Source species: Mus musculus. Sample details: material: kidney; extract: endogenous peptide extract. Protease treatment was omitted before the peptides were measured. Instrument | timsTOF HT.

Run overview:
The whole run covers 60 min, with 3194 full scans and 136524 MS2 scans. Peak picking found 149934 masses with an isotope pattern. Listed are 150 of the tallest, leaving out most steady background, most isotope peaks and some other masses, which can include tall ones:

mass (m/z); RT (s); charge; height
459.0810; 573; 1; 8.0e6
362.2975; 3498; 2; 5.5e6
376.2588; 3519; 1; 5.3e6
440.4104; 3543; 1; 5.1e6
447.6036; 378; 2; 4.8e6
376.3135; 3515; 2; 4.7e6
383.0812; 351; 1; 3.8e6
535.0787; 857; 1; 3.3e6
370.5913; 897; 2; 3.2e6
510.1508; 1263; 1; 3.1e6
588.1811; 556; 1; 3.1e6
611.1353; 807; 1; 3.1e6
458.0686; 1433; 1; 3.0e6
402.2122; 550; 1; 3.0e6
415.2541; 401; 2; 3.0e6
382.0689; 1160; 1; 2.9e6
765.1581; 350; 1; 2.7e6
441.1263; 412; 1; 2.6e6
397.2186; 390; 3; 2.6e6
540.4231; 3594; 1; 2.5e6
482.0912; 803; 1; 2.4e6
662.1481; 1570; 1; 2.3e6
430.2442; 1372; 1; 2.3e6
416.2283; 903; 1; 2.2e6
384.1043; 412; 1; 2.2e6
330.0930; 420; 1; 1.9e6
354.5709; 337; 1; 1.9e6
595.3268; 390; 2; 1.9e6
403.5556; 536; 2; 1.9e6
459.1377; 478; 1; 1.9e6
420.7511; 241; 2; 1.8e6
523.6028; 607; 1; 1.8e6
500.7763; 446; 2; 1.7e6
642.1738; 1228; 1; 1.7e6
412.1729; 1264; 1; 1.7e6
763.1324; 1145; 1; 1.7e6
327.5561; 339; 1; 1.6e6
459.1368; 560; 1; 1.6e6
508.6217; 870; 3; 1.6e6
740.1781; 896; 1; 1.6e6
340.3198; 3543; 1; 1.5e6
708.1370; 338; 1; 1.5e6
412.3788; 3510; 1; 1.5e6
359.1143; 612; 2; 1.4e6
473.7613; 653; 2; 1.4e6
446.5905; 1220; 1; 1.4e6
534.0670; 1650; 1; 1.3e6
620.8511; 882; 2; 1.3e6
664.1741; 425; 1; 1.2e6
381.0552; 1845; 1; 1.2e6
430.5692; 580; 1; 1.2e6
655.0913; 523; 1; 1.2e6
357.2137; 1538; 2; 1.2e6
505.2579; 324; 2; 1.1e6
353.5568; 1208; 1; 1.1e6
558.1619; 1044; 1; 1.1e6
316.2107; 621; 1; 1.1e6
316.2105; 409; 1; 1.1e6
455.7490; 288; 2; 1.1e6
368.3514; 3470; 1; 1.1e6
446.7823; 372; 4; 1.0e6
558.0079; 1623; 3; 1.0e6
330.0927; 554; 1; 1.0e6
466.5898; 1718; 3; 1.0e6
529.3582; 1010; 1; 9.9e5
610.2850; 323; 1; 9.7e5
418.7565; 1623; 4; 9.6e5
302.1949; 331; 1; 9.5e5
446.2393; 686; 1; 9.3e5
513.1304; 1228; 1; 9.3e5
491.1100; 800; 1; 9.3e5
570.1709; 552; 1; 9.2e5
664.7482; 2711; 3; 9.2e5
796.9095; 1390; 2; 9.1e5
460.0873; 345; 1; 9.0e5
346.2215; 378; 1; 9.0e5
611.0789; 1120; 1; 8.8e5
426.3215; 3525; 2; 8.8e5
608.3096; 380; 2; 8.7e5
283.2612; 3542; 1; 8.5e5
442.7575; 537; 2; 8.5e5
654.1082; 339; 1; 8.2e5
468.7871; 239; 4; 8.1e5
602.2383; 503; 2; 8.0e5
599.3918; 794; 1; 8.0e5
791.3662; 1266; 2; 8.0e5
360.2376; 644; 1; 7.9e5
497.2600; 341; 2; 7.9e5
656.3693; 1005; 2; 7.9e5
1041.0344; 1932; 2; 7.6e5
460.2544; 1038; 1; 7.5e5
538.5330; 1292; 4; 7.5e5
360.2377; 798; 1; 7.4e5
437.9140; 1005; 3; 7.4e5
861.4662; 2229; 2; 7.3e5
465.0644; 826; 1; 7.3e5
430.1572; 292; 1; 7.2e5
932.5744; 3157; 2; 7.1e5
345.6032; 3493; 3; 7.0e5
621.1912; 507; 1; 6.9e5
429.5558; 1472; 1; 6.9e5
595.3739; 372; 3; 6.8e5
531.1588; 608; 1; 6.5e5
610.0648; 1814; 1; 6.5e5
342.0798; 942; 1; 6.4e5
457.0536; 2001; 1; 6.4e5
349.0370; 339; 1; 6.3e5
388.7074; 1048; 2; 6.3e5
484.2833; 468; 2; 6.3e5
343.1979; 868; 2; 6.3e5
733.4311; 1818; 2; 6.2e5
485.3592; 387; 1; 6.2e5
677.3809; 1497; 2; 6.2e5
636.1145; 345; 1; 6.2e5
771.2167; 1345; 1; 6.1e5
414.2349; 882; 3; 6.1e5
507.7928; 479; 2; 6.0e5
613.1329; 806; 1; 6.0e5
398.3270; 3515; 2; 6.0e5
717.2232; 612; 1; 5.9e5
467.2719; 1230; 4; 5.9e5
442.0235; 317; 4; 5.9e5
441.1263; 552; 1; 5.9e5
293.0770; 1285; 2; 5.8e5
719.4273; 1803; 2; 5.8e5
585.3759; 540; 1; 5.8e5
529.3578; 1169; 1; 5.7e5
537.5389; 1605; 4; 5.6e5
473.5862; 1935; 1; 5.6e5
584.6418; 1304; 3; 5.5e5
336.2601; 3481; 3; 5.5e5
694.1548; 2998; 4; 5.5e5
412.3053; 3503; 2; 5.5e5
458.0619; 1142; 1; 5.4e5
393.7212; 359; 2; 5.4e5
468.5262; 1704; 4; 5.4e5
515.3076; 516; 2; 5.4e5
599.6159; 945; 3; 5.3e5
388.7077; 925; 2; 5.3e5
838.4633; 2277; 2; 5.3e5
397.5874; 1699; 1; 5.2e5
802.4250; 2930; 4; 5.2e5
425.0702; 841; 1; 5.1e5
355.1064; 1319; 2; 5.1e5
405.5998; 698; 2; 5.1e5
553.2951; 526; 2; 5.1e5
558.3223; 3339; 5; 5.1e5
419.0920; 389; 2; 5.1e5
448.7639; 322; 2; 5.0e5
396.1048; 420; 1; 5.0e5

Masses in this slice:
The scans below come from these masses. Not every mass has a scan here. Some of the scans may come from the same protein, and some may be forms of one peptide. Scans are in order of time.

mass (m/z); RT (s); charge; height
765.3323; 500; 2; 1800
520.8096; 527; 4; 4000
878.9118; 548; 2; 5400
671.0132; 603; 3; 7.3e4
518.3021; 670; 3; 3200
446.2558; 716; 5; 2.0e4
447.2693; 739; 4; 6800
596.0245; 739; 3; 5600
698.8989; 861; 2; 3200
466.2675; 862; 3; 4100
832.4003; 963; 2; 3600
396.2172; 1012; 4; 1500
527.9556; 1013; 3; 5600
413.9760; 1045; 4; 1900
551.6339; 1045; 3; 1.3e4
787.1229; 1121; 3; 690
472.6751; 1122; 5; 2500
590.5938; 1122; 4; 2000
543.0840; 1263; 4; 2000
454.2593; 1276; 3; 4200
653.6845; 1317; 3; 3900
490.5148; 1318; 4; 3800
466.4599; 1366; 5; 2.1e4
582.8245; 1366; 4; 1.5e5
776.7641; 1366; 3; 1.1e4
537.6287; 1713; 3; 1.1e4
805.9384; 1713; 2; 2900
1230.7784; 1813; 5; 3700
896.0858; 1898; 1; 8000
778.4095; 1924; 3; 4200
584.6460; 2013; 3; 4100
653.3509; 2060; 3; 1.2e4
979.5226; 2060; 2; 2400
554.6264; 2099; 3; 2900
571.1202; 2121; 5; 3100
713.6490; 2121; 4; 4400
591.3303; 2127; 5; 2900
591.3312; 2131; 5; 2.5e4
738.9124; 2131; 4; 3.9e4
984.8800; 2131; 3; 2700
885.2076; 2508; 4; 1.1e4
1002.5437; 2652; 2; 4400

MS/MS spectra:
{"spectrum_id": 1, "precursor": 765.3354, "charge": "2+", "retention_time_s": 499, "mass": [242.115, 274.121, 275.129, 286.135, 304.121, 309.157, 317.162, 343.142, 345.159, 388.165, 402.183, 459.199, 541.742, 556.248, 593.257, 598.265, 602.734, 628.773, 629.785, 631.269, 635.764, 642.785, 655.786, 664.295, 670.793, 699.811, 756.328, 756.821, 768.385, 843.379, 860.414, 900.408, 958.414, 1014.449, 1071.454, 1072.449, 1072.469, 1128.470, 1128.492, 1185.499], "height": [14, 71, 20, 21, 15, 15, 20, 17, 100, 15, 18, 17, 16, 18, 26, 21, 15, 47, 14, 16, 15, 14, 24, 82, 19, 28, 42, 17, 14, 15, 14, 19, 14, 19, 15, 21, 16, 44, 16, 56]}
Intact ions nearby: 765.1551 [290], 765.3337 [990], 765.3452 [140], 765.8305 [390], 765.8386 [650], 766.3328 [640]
Call: MAAAGGGGGGGRYYGGGN [99%]
From: Heterogeneous nuclear ribonucleoprotein L (Hnrnpl, Q8R081)
Marked peaks: 274.121: b3; 304.121: y4; 317.162: a4; 345.159: b4; 402.183: b5; 459.199: b6; 593.257: y14^2; 628.773: y15^2; 655.786: y16-NH3^2; 664.295: y16^2; 670.793: b16^2; 699.811: y17^2; 756.328: prec-H2O^2; 756.821: prec-NH3^2; 843.379: y8; 900.408: b12; 1014.449: y11; 1071.454: y12; 1128.492: y13; 1185.499: y14

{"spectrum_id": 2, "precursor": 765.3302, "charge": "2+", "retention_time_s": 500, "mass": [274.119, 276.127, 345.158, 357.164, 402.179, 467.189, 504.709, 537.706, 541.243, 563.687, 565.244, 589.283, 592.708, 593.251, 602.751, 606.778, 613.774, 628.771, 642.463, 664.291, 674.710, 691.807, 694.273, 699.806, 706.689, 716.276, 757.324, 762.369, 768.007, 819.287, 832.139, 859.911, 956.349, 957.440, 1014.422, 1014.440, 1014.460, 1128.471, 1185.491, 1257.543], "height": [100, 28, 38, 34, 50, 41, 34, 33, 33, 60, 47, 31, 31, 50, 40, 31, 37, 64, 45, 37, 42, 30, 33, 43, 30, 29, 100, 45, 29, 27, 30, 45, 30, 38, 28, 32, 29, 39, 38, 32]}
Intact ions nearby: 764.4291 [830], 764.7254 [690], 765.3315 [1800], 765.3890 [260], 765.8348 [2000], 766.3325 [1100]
Same precursor as scan 1 and at about the same time. Shared peaks include that scan's b5, y11, y13, y14, y14^2, y15^2, y16^2 and y17^2.
Call: MAAAGGGGGGGRYYGGGN [90%]
From: Heterogeneous nuclear ribonucleoprotein L (Hnrnpl, Q8R081)
Marked peaks: 274.119: b3; 345.158: b4; 402.179: b5; 467.189: y5; 593.251: y14^2; 613.774: b14^2; 628.771: y15^2; 664.291: y16^2; 699.806: y17^2; 1014.440: y11; 1128.471: y13; 1185.491: y14

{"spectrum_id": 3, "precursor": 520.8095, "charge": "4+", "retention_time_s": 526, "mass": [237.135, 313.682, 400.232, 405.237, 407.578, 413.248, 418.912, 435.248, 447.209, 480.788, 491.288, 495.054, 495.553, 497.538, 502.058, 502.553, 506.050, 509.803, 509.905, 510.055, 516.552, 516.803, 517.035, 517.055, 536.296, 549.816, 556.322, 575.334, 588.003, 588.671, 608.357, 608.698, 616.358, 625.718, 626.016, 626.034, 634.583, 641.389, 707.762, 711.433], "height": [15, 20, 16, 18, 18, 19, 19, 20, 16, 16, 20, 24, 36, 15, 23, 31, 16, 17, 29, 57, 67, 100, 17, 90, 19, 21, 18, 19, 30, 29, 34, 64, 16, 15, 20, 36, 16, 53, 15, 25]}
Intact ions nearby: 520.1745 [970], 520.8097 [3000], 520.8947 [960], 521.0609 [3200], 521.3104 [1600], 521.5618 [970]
Call: TRVAAGSRGAAVRKGSPRLLG [60%]
From: Prostaglandin E synthase 2 (Ptges2, Q8BWM0), if the peptide is right
Marked peaks: 400.232: b8^2; 516.552: prec-NH3^4; 516.803: prec-NH3^4 13C; 517.055: prec-NH3^4 13C2; 556.322: b6; 575.334: y18^3; 608.357: y19^3; 641.389: y13^2

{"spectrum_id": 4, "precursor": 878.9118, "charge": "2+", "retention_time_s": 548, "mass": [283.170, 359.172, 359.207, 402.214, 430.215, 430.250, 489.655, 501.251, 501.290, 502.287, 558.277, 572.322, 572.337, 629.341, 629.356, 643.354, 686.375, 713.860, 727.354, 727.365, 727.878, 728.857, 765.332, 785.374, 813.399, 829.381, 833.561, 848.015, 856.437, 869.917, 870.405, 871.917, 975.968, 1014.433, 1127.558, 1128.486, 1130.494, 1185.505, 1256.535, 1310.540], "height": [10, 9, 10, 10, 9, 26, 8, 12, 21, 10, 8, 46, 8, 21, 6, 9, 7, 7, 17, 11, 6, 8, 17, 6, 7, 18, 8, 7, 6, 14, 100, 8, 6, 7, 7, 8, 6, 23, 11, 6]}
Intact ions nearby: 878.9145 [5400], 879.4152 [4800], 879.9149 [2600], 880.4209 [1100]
Against scan 1, this peptide measures about 227.15 Da heavier. The peaks in common include scan 1's y11, y13 and y14. Moved by the same mass: that scan's b4 to 572.322 (b6 here), b5 to 629.341 (b7 here), b12 to 1127.558 (b14 here).
Call: VKMAAAGGGGGGGRYYGGGN [99%]
From: Heterogeneous nuclear ribonucleoprotein L (Hnrnpl, Q8R081)
Marked peaks: 359.207: b3; 430.250: b4; 501.290: b5; 572.322: b6; 629.341: b7; 686.375: b8; 727.354: b16^2; 765.332: y18^2; 829.381: y19^2; 869.917: prec-H2O^2; 870.405: prec-NH3^2; 1014.433: y11; 1127.558: b14; 1128.486: y13; 1185.505: y14; 1256.535: y15; 1310.540: y16-NH3

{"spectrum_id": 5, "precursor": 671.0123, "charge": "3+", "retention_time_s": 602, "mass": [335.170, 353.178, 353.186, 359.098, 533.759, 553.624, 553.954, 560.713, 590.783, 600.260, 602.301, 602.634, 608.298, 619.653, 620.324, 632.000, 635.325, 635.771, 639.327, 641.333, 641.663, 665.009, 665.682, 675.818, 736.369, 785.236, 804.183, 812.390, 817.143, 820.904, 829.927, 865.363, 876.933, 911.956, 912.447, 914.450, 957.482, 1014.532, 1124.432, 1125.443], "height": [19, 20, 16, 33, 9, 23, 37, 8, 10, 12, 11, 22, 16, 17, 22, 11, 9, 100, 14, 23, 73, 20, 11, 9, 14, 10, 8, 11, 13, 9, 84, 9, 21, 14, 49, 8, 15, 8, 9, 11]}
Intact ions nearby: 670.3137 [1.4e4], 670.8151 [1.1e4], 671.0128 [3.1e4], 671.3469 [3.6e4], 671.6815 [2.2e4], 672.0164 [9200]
Call: PGPTPSGTNVGSSGRSPSKAVA [60%]
From: Protein transport protein Sec61 subunit beta (Sec61b, Q9CQS8), if the peptide is right
Marked peaks: 335.170: b4-H2O; 353.186: b4; 619.653: y20^3; 665.009: prec-H2O^3; 812.390: b18^2; 829.927: y18^2; 911.956: b20^2; 957.482: y21^2

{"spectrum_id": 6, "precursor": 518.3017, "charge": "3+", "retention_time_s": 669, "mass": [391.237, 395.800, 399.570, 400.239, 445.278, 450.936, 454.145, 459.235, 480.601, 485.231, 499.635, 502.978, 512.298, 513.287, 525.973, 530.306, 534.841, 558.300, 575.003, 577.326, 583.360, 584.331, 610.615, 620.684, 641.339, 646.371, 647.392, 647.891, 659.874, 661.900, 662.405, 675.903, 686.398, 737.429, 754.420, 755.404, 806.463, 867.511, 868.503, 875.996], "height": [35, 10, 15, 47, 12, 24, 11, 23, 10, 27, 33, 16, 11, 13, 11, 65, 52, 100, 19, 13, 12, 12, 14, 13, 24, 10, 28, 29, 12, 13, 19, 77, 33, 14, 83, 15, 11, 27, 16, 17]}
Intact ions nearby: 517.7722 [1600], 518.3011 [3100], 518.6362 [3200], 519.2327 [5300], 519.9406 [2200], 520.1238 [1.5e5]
Call: RQSSVKLLRPQGPS [99%]
From: Intermembrane lipid transfer protein VPS13C (Vps13c, Q8BX70)
Marked peaks: 391.237: b7-H2O^2; 400.239: b7^2; 459.235: b4; 485.231: y5; 512.298: prec-H2O^3; 530.306: a5; 534.841: b9^2; 558.300: b5; 583.360: b10^2; 641.339: y6; 647.392: b11^2; 647.891: b11^2 13C; 675.903: b12^2; 686.398: b6; 754.420: y7; 867.511: y8

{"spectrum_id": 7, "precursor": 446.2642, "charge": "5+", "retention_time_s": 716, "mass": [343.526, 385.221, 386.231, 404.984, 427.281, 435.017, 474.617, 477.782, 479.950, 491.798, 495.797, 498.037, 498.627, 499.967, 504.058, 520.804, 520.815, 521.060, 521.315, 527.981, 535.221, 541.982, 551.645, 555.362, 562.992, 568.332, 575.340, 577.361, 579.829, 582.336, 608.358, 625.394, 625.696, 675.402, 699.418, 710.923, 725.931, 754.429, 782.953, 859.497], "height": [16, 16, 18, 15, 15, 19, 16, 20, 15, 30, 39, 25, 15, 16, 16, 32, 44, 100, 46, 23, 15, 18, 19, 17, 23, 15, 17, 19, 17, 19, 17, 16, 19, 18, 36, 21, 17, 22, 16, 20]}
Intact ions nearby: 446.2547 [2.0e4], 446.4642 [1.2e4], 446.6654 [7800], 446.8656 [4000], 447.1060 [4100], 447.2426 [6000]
Call: FTRVAAGSRGAAVRKGSPRLLG [90%]
From: Prostaglandin E synthase 2 (Ptges2, Q8BWM0)
Marked peaks: 527.981: y16^3; 555.362: y5; 577.361: y11^2; 608.358: y19^3; 699.418: y7; 710.923: y14-NH3^2; 782.953: y16-NH3^2

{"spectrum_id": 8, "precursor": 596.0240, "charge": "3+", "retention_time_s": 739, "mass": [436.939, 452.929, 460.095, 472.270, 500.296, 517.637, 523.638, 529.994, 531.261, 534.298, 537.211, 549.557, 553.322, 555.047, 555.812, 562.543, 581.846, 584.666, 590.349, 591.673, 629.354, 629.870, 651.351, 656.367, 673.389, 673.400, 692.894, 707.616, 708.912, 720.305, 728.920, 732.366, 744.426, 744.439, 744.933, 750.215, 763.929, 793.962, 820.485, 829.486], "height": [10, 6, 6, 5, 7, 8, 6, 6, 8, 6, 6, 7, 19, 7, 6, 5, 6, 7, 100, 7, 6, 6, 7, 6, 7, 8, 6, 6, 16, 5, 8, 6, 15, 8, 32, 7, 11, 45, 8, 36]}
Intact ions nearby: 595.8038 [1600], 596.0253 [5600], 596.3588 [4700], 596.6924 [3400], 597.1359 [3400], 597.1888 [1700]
Call: KAVAASKERSGVSLAALK [99%]
From: Histone H1.4 (H1-4, P43274) (or a close relative)
Marked peaks: 534.298: b11-H2O^2; 553.322: y17^3; 590.349: prec-NH3^3; 629.870: y12^2; 673.389: y13^2; 692.894: b14^2; 708.912: y14^2; 744.426: y15^2; 763.929: b16^2; 793.962: y16^2; 820.485: b17^2; 829.486: y17^2

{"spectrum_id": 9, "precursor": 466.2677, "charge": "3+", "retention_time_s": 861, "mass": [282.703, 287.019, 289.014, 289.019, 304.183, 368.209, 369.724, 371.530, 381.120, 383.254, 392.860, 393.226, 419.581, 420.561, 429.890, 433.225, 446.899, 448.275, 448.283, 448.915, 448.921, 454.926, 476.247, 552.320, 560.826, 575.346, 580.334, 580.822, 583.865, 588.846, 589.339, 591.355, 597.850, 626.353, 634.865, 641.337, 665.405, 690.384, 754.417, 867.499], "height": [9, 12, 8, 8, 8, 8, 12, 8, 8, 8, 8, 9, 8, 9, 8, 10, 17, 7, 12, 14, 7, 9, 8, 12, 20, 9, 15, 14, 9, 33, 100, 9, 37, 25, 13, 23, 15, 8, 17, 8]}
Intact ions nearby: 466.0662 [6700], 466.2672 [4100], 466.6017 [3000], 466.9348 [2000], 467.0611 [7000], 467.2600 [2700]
Relative to scan 6, this peptide measures about 156.10 Da lighter. The peaks in common include scan 6's y6, y7 and y8. Moved by the same mass, divided by the ion's charge: scan 6's b12^2 to 597.850 (b11^2 here).
Call: QSSVKLLRPQGPS [99%]
From: Intermembrane lipid transfer protein VPS13C (Vps13c, Q8BX70)
Marked peaks: 369.724: b7-H2O^2; 448.275: b8-NH3^2; 560.826: b10-NH3^2; 588.846: b11-H2O^2; 589.339: b11-NH3^2; 591.355: y11^2; 597.850: b11^2; 626.353: b6-NH3; 634.865: y12^2; 641.337: y6; 754.417: y7; 867.499: y8

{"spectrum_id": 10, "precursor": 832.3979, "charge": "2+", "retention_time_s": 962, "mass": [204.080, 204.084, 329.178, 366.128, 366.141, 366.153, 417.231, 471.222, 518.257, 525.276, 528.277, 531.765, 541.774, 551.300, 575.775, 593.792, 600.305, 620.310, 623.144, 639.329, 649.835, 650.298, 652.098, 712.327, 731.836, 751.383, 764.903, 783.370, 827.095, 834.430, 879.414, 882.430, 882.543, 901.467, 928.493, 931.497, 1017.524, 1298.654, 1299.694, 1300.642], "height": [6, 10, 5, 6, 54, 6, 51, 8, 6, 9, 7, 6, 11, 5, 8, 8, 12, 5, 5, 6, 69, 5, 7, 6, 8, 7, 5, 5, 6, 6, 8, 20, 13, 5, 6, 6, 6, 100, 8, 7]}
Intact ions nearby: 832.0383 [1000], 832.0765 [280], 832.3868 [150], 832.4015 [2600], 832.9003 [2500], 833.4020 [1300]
Call: unknown

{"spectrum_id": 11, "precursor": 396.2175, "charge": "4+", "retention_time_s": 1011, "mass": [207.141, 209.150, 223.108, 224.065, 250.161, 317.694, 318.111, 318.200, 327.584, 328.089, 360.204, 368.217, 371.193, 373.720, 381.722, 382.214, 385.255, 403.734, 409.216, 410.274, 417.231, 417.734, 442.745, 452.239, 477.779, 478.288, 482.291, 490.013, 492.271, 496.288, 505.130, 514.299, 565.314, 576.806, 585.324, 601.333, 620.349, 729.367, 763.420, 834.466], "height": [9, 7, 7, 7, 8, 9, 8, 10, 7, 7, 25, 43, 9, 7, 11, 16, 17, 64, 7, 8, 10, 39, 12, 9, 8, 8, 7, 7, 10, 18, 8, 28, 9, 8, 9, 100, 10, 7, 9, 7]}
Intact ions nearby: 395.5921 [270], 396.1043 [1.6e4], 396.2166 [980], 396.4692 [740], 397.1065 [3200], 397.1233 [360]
Call: RVRSYTAFSERPL [99%]
From: F-box only protein 9 (Fbxo9, Q8BK06)
Marked peaks: 250.161: b4^2; 382.214: b6^2; 385.255: y3; 409.216: b7-NH3^2; 417.734: b7^2; 452.239: y8-NH3^2; 482.291: b4-NH3; 496.288: y4-H2O; 514.299: y4; 601.333: y5; 763.420: b6; 834.466: b7

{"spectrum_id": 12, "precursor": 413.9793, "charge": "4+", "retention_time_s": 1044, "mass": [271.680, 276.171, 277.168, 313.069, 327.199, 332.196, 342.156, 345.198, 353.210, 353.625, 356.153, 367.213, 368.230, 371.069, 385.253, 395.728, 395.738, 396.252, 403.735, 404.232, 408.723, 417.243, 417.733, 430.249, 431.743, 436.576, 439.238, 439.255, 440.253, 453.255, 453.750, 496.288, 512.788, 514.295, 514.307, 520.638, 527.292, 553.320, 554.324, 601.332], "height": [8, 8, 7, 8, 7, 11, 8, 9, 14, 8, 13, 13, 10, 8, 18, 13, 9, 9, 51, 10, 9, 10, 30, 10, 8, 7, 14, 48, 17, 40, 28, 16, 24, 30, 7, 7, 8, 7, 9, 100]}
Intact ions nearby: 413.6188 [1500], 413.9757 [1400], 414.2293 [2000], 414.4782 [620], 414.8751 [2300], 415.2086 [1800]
Relative to scan 11, the neutral mass is about 71.05 Da heavier. Recurring here: that scan's y3, y4 and y5. Shifted by that mass, divided by the ion's charge: that scan's b6^2 to 417.733 (b7^2 here), b7^2 to 453.255 (b8^2 here).
Call: ARVRSYTAFSERPL [90%]
From: F-box only protein 9 (Fbxo9, Q8BK06)
Marked peaks: 277.168: b5-NH3^2; 367.213: b6^2; 368.230: y3-NH3; 385.253: y3; 408.723: b7-H2O^2; 417.733: b7^2; 453.255: b8^2; 496.288: y4-H2O; 514.295: y4; 553.320: b5-NH3; 601.332: y5

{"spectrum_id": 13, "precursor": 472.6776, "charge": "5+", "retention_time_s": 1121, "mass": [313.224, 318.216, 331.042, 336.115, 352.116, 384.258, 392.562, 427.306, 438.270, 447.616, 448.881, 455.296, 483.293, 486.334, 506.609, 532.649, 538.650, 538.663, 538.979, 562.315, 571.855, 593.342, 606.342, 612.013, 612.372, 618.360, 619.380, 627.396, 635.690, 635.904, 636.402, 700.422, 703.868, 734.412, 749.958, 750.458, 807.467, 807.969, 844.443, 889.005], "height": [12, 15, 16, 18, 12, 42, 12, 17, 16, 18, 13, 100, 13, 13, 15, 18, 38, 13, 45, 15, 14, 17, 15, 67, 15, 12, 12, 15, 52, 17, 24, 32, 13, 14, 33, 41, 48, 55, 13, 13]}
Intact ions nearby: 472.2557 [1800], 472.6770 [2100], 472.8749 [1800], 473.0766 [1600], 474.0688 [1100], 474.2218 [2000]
Call: KALAAAGYDVEKNNSRIKLGLK [90%]
From: Histone H1.4 (H1-4, P43274) (or a close relative)
Marked peaks: 313.224: b3; 384.258: b4; 427.306: a5; 438.270: b5-NH3; 455.296: b5; 538.650: y14^3; 538.979: y14^3 13C; 571.855: y10^2; 612.013: y16^3; 627.396: y11-NH3^2; 635.690: y17^3; 635.904: y11^2; 636.402: y11^2 13C; 700.422: y12^2; 749.958: y13^2; 750.458: y13^2 13C; 807.467: y14^2; 807.969: y14^2 13C; 889.005: y15^2

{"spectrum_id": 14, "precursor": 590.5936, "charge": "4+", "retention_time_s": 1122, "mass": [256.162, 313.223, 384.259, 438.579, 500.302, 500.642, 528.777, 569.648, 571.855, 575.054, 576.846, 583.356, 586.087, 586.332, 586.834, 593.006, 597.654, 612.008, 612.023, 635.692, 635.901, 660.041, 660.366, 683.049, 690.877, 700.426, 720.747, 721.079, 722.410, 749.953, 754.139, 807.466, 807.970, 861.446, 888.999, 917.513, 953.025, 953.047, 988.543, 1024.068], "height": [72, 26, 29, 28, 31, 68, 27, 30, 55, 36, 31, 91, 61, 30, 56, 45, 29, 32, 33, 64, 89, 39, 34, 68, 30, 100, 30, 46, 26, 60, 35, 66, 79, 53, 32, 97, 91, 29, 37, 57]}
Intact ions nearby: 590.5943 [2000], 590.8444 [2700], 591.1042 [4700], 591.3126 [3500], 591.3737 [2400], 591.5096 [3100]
The same neutral mass as scan 13, at another charge and at about the same time. The peaks in common include scan 13's y10^2, y11^2, y12^2, y13^2, y14^2, y15^2, y16^3 and y17^3.
Call: KALAAAGYDVEKNNSRIKLGLK [99%]
From: Histone H1.4 (H1-4, P43274) (or a close relative)
Marked peaks: 313.223: b3; 384.259: b4; 500.302: y13^3; 571.855: y10^2; 583.356: b7; 586.087: prec-H2O^4; 586.332: prec-NH3^4; 593.006: y15^3; 612.008: y16^3; 635.692: y17^3; 635.901: y11^2; 683.049: y19^3; 700.426: y12^2; 720.747: y20^3; 721.079: y20^3 13C; 749.953: y13^2; 807.466: y14^2; 807.970: y14^2 13C; 861.446: b9; 888.999: y15^2; 917.513: y16^2; 953.025: y17^2; 988.543: y18^2; 1024.068: y19^2

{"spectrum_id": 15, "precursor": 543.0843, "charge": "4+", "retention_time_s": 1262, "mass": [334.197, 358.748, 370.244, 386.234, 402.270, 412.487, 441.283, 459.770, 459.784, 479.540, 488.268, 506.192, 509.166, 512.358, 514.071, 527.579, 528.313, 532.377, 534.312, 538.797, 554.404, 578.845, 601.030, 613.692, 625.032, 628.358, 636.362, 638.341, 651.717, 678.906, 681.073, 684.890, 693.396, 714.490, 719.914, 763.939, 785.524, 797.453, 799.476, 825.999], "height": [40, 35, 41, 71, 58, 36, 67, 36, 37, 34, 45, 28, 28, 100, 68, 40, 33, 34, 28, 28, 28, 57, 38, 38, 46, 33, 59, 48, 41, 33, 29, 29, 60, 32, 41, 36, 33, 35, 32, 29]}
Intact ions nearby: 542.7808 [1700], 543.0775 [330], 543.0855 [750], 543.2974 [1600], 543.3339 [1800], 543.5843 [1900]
Call: KAVAASKERSGVSLAALKKALA [90%]
From: Histone H1.4 (H1-4, P43274) (or a close relative)
Marked peaks: 370.244: b4; 402.270: y4; 441.283: b5; 528.313: b6; 534.312: b11-H2O^2; 636.362: b13^2; 681.073: y21^3; 714.490: y7; 719.914: b15-NH3^2; 763.939: b16^2; 785.524: y8

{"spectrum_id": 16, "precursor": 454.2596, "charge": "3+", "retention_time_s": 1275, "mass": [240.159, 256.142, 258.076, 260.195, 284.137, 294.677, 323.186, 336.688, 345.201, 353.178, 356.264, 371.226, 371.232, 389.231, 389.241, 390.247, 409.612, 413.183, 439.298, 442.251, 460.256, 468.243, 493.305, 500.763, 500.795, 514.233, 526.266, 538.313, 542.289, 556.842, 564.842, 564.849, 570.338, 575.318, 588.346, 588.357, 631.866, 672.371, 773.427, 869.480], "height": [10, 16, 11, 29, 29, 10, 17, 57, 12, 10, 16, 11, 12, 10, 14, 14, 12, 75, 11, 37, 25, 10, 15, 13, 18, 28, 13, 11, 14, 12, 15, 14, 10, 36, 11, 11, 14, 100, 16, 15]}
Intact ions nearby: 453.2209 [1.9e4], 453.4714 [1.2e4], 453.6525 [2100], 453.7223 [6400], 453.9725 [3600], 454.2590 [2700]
Call: TMKVKTPWELK [99%]
From: ATP synthase F(0) complex subunit 8 (Mtatp8, P03930)
Marked peaks: 260.195: y2; 284.137: PW internal; 294.677: b5^2; 336.688: y5^2; 345.201: b6^2; 356.264: KVK internal; 371.232: y3-H2O; 389.241: y3; 413.183: PWE internal; 442.251: b4-H2O; 460.256: b4; 500.795: y8^2; 514.233: TPWE internal; 526.266: PWEL internal; 542.289: b9-H2O^2; 564.842: y9^2; 570.338: b5-H2O; 575.318: y4; 588.357: b5; 672.371: y5; 773.427: y6

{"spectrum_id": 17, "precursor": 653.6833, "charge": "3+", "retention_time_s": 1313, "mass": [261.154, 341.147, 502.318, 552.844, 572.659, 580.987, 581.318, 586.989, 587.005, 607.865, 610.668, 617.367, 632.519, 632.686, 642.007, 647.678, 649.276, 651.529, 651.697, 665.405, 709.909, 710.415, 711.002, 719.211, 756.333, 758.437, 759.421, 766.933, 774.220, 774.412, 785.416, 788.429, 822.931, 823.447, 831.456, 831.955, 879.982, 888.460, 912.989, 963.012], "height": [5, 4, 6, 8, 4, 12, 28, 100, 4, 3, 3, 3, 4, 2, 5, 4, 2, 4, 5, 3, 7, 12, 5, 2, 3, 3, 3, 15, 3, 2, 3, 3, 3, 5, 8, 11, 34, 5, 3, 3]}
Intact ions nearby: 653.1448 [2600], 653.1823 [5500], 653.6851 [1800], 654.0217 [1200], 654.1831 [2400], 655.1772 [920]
Call: EAPENWQTPKIYLKNK [99%]
From: Small ribosomal subunit protein mS38 (Aurkaip1, Q9DCJ7)
Marked peaks: 261.154: y2; 341.147: PEN internal; 502.318: y8^2; 552.844: y9^2; 586.989: y14^3; 607.865: y10-H2O^2; 610.668: y15^3; 647.678: prec-H2O^3; 665.405: y5; 709.909: y11^2; 710.415: y11^2 13C; 756.333: PENWQT internal; 766.933: y12^2; 822.931: y13-NH3^2; 831.456: y13^2; 831.955: y13^2 13C; 879.982: y14^2

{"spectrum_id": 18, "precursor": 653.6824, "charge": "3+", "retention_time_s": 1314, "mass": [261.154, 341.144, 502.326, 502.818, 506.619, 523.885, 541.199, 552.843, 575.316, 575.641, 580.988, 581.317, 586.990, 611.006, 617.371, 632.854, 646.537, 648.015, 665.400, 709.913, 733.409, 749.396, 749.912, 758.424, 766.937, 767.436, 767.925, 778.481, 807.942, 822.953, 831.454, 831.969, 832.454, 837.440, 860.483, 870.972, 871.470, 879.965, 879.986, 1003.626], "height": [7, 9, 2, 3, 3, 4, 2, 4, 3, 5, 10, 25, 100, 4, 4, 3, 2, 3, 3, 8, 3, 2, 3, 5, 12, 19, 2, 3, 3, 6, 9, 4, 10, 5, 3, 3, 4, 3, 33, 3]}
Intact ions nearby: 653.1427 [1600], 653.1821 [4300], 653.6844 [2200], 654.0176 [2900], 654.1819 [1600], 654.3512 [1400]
Same precursor as scan 17 and at about the same time. Recurring here: scan 17's y2, y5, y9^2, y11^2, y12^2, y13^2, y14^2 and y14^3.
Call: EAPENWQTPKIYLKNK [99%]
From: Small ribosomal subunit protein mS38 (Aurkaip1, Q9DCJ7)
Marked peaks: 261.154: y2; 341.144: PEN internal; 502.326: y4; 552.843: y9^2; 586.990: y14^3; 648.015: prec-NH3^3; 665.400: y5; 709.913: y11^2; 758.424: y12-NH3^2; 766.937: y12^2; 767.436: y12^2 13C; 778.481: y6; 822.953: y13-NH3^2; 831.454: y13^2; 870.972: y14-H2O^2; 871.470: y14-NH3^2; 879.986: y14^2; 1003.626: y8

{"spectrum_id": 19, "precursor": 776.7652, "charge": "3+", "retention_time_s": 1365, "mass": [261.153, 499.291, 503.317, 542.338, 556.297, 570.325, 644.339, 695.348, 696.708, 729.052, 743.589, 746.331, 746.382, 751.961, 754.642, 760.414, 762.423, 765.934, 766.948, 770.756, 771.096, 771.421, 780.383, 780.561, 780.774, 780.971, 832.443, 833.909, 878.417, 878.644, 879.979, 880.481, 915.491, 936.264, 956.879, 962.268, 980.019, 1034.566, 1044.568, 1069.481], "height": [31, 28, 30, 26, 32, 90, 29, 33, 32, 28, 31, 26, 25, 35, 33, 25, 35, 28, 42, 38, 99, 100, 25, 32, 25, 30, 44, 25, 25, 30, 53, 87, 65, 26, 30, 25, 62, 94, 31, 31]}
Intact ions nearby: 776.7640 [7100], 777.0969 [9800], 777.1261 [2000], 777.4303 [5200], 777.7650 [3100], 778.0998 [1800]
Call: AGLKEAPENWQTPKIYLKNK [90%]
From: Small ribosomal subunit protein mS38 (Aurkaip1, Q9DCJ7)
Marked peaks: 261.153: y2; 499.291: b5; 570.325: b6; 770.756: prec-H2O^3; 771.096: prec-H2O^3 13C; 832.443: b15^2; 879.979: y14^2; 880.481: y14^2 13C; 915.491: y15^2; 980.019: y16^2; 1034.566: b18^2

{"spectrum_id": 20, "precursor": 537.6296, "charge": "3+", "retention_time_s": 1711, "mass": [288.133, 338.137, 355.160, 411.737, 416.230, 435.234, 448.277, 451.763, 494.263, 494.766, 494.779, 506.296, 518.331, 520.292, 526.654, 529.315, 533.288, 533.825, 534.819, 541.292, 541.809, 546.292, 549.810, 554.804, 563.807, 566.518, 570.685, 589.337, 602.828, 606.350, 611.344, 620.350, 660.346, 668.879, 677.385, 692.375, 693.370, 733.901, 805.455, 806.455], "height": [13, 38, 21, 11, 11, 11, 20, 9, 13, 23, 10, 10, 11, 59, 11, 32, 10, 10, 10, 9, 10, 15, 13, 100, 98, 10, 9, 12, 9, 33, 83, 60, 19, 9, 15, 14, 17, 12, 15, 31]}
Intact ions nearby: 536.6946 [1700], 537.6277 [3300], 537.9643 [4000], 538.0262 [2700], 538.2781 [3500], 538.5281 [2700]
Call: WTKIYLPHSLPQQ [99%]
From: ATP synthase F(0) complex subunit 8 (Mtatp8, P03930)
Marked peaks: 288.133: b2; 355.160: y3-NH3; 416.230: b3; 435.234: LPHS internal; 451.763: b7^2; 506.296: TKIY internal; 518.331: KIYL internal; 520.292: b8^2; 529.315: b4; 554.804: b9-H2O^2; 563.807: b9^2; 611.344: b10-H2O^2; 620.350: b10^2; 660.346: PHSLPQ internal; 668.879: b11^2; 692.375: b5; 805.455: b6

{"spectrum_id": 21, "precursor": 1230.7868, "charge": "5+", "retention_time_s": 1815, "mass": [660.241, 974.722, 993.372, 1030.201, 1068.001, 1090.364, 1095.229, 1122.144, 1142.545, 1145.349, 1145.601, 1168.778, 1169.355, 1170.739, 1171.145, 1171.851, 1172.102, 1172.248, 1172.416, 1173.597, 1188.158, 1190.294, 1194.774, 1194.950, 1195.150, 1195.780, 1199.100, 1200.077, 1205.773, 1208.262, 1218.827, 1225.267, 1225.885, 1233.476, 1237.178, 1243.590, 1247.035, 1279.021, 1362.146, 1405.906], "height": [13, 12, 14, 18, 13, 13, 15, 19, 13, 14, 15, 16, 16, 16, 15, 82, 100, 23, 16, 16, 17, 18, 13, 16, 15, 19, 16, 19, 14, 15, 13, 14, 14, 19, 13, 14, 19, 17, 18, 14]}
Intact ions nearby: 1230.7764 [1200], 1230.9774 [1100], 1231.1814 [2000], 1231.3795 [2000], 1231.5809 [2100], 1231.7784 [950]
Call: no reliable match

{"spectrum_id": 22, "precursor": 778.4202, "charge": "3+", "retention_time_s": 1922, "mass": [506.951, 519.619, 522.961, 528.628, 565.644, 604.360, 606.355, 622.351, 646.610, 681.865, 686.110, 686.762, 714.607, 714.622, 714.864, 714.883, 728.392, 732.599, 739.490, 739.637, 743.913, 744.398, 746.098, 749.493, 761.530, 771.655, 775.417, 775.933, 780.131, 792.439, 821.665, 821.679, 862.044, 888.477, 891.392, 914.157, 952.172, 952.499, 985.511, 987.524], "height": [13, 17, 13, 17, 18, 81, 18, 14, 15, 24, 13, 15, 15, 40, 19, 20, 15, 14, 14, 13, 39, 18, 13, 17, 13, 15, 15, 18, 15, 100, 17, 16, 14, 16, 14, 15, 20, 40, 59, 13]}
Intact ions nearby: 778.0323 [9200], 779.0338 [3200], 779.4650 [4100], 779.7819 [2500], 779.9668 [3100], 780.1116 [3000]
Call: unidentified

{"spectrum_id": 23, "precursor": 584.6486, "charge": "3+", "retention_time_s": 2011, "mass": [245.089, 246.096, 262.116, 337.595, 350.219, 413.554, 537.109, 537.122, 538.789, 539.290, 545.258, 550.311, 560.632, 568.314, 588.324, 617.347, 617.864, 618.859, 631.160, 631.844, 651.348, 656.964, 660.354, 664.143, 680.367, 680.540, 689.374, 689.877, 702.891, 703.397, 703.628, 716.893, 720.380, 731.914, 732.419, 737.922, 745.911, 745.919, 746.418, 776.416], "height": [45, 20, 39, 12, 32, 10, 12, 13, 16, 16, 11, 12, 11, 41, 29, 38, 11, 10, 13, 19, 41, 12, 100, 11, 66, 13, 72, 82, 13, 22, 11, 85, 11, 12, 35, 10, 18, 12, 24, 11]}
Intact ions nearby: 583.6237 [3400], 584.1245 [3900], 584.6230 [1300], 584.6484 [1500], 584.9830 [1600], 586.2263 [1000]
Call: LSFLNNFQVAKEALSA [50%]
From: Intermembrane lipid transfer protein VPS13C (Vps13c, Q8BX70), if the peptide is right
Marked peaks: 631.844: b11^2; 689.374: b6; 702.891: y13^2; 703.397: y13^2 13C; 776.416: y14^2

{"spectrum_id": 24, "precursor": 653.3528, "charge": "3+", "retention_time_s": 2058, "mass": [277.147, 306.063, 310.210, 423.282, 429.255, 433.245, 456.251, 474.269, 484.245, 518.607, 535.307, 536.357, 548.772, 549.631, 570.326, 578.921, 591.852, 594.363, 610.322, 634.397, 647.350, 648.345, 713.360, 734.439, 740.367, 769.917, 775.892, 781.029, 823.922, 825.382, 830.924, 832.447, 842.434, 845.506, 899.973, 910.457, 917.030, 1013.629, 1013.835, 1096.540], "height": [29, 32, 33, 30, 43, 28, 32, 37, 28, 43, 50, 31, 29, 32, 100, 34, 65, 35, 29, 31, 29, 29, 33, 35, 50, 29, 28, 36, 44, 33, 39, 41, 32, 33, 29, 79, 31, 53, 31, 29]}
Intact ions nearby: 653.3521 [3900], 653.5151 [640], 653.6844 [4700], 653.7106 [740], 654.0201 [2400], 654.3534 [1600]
Call: AGLKEAPENWQTPKIYL [90%]
From: Small ribosomal subunit protein mS38 (Aurkaip1, Q9DCJ7)
Marked peaks: 277.147: b6-NH3^2; 548.772: b10^2; 570.326: b6; 647.350: prec-H2O^3; 734.439: y6; 775.892: b14^2; 823.922: b15-NH3^2; 832.447: b15^2; 910.457: b9; 1096.540: b10

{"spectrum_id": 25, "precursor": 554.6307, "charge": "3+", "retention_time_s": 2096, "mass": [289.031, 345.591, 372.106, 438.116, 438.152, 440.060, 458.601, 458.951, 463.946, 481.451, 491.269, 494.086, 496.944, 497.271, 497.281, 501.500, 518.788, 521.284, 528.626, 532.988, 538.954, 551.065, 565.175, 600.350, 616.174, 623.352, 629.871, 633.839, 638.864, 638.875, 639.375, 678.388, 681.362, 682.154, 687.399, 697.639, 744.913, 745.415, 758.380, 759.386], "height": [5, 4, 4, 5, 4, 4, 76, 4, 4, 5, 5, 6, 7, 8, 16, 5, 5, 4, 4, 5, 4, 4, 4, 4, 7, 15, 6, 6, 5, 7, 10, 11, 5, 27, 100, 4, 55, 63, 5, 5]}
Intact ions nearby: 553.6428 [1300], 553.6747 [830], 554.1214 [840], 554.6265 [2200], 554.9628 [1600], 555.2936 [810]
Call: [+42.0106]-MDPSLLRDRELFK [90%]
From: General transcription factor IIE subunit 2 (Gtf2e2, Q9D902)
Marked peaks: 458.601: y11^3; 496.944: y12^3; 629.871: y10-H2O^2; 638.875: y10^2; 639.375: y10^2 13C; 678.388: y11-H2O^2; 687.399: y11^2; 744.913: y12^2; 745.415: y12^2 13C; 758.380: b12^2

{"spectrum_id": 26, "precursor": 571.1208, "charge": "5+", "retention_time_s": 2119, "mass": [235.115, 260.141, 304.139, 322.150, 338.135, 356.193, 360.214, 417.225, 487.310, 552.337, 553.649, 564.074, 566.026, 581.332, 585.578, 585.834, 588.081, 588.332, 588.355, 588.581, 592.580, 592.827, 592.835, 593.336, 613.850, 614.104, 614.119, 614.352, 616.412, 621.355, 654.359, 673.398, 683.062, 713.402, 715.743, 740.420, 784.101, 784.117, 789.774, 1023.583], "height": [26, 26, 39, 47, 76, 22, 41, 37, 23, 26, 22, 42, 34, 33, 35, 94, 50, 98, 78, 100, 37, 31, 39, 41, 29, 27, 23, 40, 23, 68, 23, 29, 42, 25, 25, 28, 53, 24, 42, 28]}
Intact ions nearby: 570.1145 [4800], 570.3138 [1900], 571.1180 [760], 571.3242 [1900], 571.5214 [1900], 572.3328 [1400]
Call: MKVKTPWELKWTKIYLPHSLPQQ [90%]
From: ATP synthase F(0) complex subunit 8 (Mtatp8, P03930)
Marked peaks: 260.141: b2; 487.310: b4; 588.355: b5; 621.355: b10^2; 789.774: b19^3; 1023.583: b16^2

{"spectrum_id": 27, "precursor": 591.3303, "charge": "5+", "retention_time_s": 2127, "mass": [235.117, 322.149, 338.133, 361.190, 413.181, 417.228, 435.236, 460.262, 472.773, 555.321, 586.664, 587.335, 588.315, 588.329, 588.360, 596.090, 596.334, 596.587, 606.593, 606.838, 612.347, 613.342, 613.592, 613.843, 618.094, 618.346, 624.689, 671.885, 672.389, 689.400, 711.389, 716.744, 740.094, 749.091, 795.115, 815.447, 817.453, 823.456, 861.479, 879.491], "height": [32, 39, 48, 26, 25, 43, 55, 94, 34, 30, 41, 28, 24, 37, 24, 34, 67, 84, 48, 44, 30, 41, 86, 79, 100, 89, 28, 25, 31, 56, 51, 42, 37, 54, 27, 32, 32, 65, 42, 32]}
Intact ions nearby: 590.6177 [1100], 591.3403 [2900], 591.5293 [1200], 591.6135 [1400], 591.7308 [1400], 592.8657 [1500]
Compared with scan 26, this peptide measures about 101.05 Da heavier. Shifted by that mass, divided by the ion's charge: that scan's b2 to 361.190 (b3 here), b4 to 588.360 (b5 here), b5 to 689.400 (b6 here), b10^2 to 671.885 (b11^2 here), b19^3 to 823.456 (b20^3 here).
Call: TMKVKTPWELKWTKIYLPHSLPQQ [90%]
From: ATP synthase F(0) complex subunit 8 (Mtatp8, P03930)
Marked peaks: 322.149: PHS internal; 361.190: b3; 413.181: PWE internal; 435.236: LPHS internal; 460.262: b4; 586.664: b14^3; 588.360: b5; 671.885: b11^2; 672.389: b11^2 13C; 689.400: b6; 815.447: b13^2; 823.456: b20^3; 861.479: y14-NH3^2; 879.491: b14^2

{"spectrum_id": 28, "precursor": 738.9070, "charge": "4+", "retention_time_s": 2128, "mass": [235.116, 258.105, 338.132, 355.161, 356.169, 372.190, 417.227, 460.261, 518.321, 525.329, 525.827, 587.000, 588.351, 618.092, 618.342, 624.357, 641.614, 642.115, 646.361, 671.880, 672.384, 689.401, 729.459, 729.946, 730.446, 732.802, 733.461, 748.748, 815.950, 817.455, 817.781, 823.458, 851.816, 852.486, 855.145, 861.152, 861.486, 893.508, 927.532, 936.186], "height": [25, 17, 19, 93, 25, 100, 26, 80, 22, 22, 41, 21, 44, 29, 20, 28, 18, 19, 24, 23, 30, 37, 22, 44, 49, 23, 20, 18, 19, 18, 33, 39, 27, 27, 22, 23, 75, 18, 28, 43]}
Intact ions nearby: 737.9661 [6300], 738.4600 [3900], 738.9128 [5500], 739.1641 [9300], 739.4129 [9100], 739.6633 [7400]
Same neutral mass as scan 27, at another charge and at about the same time. The peaks in common include scan 27's b4, b5, b6, b11^2 and b20^3.
Call: TMKVKTPWELKWTKIYLPHSLPQQ [90%]
From: ATP synthase F(0) complex subunit 8 (Mtatp8, P03930)
Marked peaks: 258.105: y2-NH3; 355.161: y3-NH3; 372.190: y3; 460.261: b4; 588.351: b5; 624.357: b15^3; 671.880: b11^2; 672.384: b6-NH3; 689.401: b6; 748.748: b18^3; 823.458: b20^3; 861.152: b21^3; 861.486: y14-NH3^2; 893.508: b22^3; 927.532: b15-NH3^2; 936.186: b23^3

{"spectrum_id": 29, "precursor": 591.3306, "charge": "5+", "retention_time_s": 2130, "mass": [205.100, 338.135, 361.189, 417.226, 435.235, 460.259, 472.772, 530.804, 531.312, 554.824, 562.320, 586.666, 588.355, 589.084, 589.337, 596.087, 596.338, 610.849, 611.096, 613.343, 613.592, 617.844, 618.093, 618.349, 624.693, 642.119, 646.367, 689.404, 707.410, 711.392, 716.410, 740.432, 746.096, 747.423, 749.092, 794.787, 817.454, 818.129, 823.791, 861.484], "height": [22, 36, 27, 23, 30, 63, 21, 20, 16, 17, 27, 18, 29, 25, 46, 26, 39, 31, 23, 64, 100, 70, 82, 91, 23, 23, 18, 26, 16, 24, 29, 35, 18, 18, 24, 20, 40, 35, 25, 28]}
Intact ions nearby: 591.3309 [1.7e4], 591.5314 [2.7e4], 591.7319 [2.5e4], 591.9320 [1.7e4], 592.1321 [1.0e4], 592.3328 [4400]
The same precursor as scan 27 and at about the same time. The peaks in common include that scan's b3, b4, b5, b6 and b14^3.
Call: TMKVKTPWELKWTKIYLPHSLPQQ [90%]
From: ATP synthase F(0) complex subunit 8 (Mtatp8, P03930)
Marked peaks: 205.100: a2; 361.189: b3; 460.259: b4; 586.666: b14^3; 588.355: b5; 689.404: b6; 716.410: b17^3

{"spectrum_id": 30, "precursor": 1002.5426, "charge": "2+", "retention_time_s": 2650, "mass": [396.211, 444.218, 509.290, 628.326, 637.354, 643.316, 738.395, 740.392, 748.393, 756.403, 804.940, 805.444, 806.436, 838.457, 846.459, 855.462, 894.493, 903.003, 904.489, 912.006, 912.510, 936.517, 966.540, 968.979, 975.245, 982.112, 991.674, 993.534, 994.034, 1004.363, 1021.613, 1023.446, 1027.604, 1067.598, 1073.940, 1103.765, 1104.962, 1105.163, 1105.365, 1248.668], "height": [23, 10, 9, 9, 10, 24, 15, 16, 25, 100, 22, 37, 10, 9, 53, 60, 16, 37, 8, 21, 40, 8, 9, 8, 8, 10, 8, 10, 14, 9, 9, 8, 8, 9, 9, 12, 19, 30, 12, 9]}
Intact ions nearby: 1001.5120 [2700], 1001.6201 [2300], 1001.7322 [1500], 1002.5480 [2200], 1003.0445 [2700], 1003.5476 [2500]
Call: ERSAAQLPLSNSLQLTLY [99%]
From: Prostaglandin E synthase 2 (Ptges2, Q8BWM0)
Marked peaks: 396.211: y3; 444.218: b4; 509.290: y4; 637.354: y5; 643.316: b6; 738.395: b7-H2O; 748.393: b14^2; 756.403: b7; 804.940: b15^2; 805.444: b15^2 13C; 846.459: b16-H2O^2; 855.462: b16^2; 903.003: b17-H2O^2; 912.006: b17^2; 912.510: b17^2 13C; 966.540: b9; 993.534: prec-H2O^2; 994.034: prec-NH3^2; 1248.668: y11

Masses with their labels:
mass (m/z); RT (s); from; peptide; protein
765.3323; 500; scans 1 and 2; MAAAGGGGGGGRYYGGGN; Hnrnpl
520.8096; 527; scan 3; TRVAAGSRGAAVRKGSPRLLG (uncertain); Ptges2, if the peptide is right
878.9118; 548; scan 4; VKMAAAGGGGGGGRYYGGGN; Hnrnpl
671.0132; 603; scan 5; PGPTPSGTNVGSSGRSPSKAVA (uncertain); Sec61b, if the peptide is right
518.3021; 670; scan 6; RQSSVKLLRPQGPS; Vps13c
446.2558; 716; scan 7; FTRVAAGSRGAAVRKGSPRLLG; Ptges2
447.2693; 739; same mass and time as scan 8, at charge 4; KAVAASKERSGVSLAALK; H1-4 (or a close relative)
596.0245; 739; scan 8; KAVAASKERSGVSLAALK; H1-4 (or a close relative)
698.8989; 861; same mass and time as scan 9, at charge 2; QSSVKLLRPQGPS; Vps13c
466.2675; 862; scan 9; QSSVKLLRPQGPS; Vps13c
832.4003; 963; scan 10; not assigned; -
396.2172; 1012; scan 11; RVRSYTAFSERPL; Fbxo9
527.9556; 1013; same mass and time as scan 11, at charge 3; RVRSYTAFSERPL; Fbxo9
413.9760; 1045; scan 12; ARVRSYTAFSERPL; Fbxo9
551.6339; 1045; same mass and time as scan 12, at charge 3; ARVRSYTAFSERPL; Fbxo9
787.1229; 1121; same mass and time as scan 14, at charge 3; KALAAAGYDVEKNNSRIKLGLK; H1-4 (or a close relative)
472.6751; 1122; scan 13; KALAAAGYDVEKNNSRIKLGLK; H1-4 (or a close relative)
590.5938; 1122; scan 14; KALAAAGYDVEKNNSRIKLGLK; H1-4 (or a close relative)
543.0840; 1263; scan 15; KAVAASKERSGVSLAALKKALA; H1-4 (or a close relative)
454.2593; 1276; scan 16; TMKVKTPWELK; Mtatp8
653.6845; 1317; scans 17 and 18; EAPENWQTPKIYLKNK; Aurkaip1
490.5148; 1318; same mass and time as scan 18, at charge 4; EAPENWQTPKIYLKNK; Aurkaip1
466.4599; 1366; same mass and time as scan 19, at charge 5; AGLKEAPENWQTPKIYLKNK; Aurkaip1
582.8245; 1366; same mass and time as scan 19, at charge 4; AGLKEAPENWQTPKIYLKNK; Aurkaip1
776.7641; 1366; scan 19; AGLKEAPENWQTPKIYLKNK; Aurkaip1
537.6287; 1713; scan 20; WTKIYLPHSLPQQ; Mtatp8
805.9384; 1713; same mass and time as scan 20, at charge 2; WTKIYLPHSLPQQ; Mtatp8
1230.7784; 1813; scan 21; not assigned; -
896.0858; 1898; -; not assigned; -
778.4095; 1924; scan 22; not assigned; -
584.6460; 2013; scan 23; LSFLNNFQVAKEALSA (uncertain); Vps13c, if the peptide is right
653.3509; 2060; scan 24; AGLKEAPENWQTPKIYL; Aurkaip1
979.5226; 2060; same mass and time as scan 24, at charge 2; AGLKEAPENWQTPKIYL; Aurkaip1
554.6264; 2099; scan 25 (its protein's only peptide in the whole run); [+42.0106]-MDPSLLRDRELFK; Gtf2e2 (rests on one peptide)
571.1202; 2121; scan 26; MKVKTPWELKWTKIYLPHSLPQQ; Mtatp8
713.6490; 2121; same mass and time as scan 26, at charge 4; MKVKTPWELKWTKIYLPHSLPQQ; Mtatp8
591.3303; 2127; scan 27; TMKVKTPWELKWTKIYLPHSLPQQ; Mtatp8
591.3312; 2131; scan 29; TMKVKTPWELKWTKIYLPHSLPQQ; Mtatp8
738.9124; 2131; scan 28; TMKVKTPWELKWTKIYLPHSLPQQ; Mtatp8
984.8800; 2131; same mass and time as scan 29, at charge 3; TMKVKTPWELKWTKIYLPHSLPQQ; Mtatp8
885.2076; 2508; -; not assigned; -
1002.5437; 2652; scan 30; ERSAAQLPLSNSLQLTLY; Ptges2

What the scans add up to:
- Scans 1, 2 and 4: 2 peptides of Heterogeneous nuclear ribonucleoprotein L (Hnrnpl, Q8R081). These scans cover residues 33-52 of its 586 residues.
- Scans 6 and 9: 2 peptides of Intermembrane lipid transfer protein VPS13C (Vps13c, Q8BX70). These scans cover residues 3735-3748 of its 3748 residues. Scan 23 may belong here too.
- Scans 7 and 30: 2 peptides of Prostaglandin E synthase 2 (Ptges2, Q8BWM0). These scans cover residues 38-59 and 87-104 of its 384 residues. Scan 3 may belong here too.
- Scans 8, 13, 14 and 15: 3 peptides of Histone H1.4 (H1-4, P43274). These scans cover residues 46-85 of its 219 residues. Each could also come from a close relative.
- Scans 11 and 12: 2 peptides of F-box only protein 9 (Fbxo9, Q8BK06). These scans cover residues 424-437 of its 437 residues.
- Scans 16, 20, 26, 27, 28 and 29: 4 peptides of ATP synthase F(0) complex subunit 8 (Mtatp8, P03930). These scans cover residues 44-67 of its 67 residues.
- Scans 17, 18, 19 and 24: 3 peptides of Small ribosomal subunit protein mS38 (Aurkaip1, Q9DCJ7). These scans cover residues 181-200 of its 200 residues.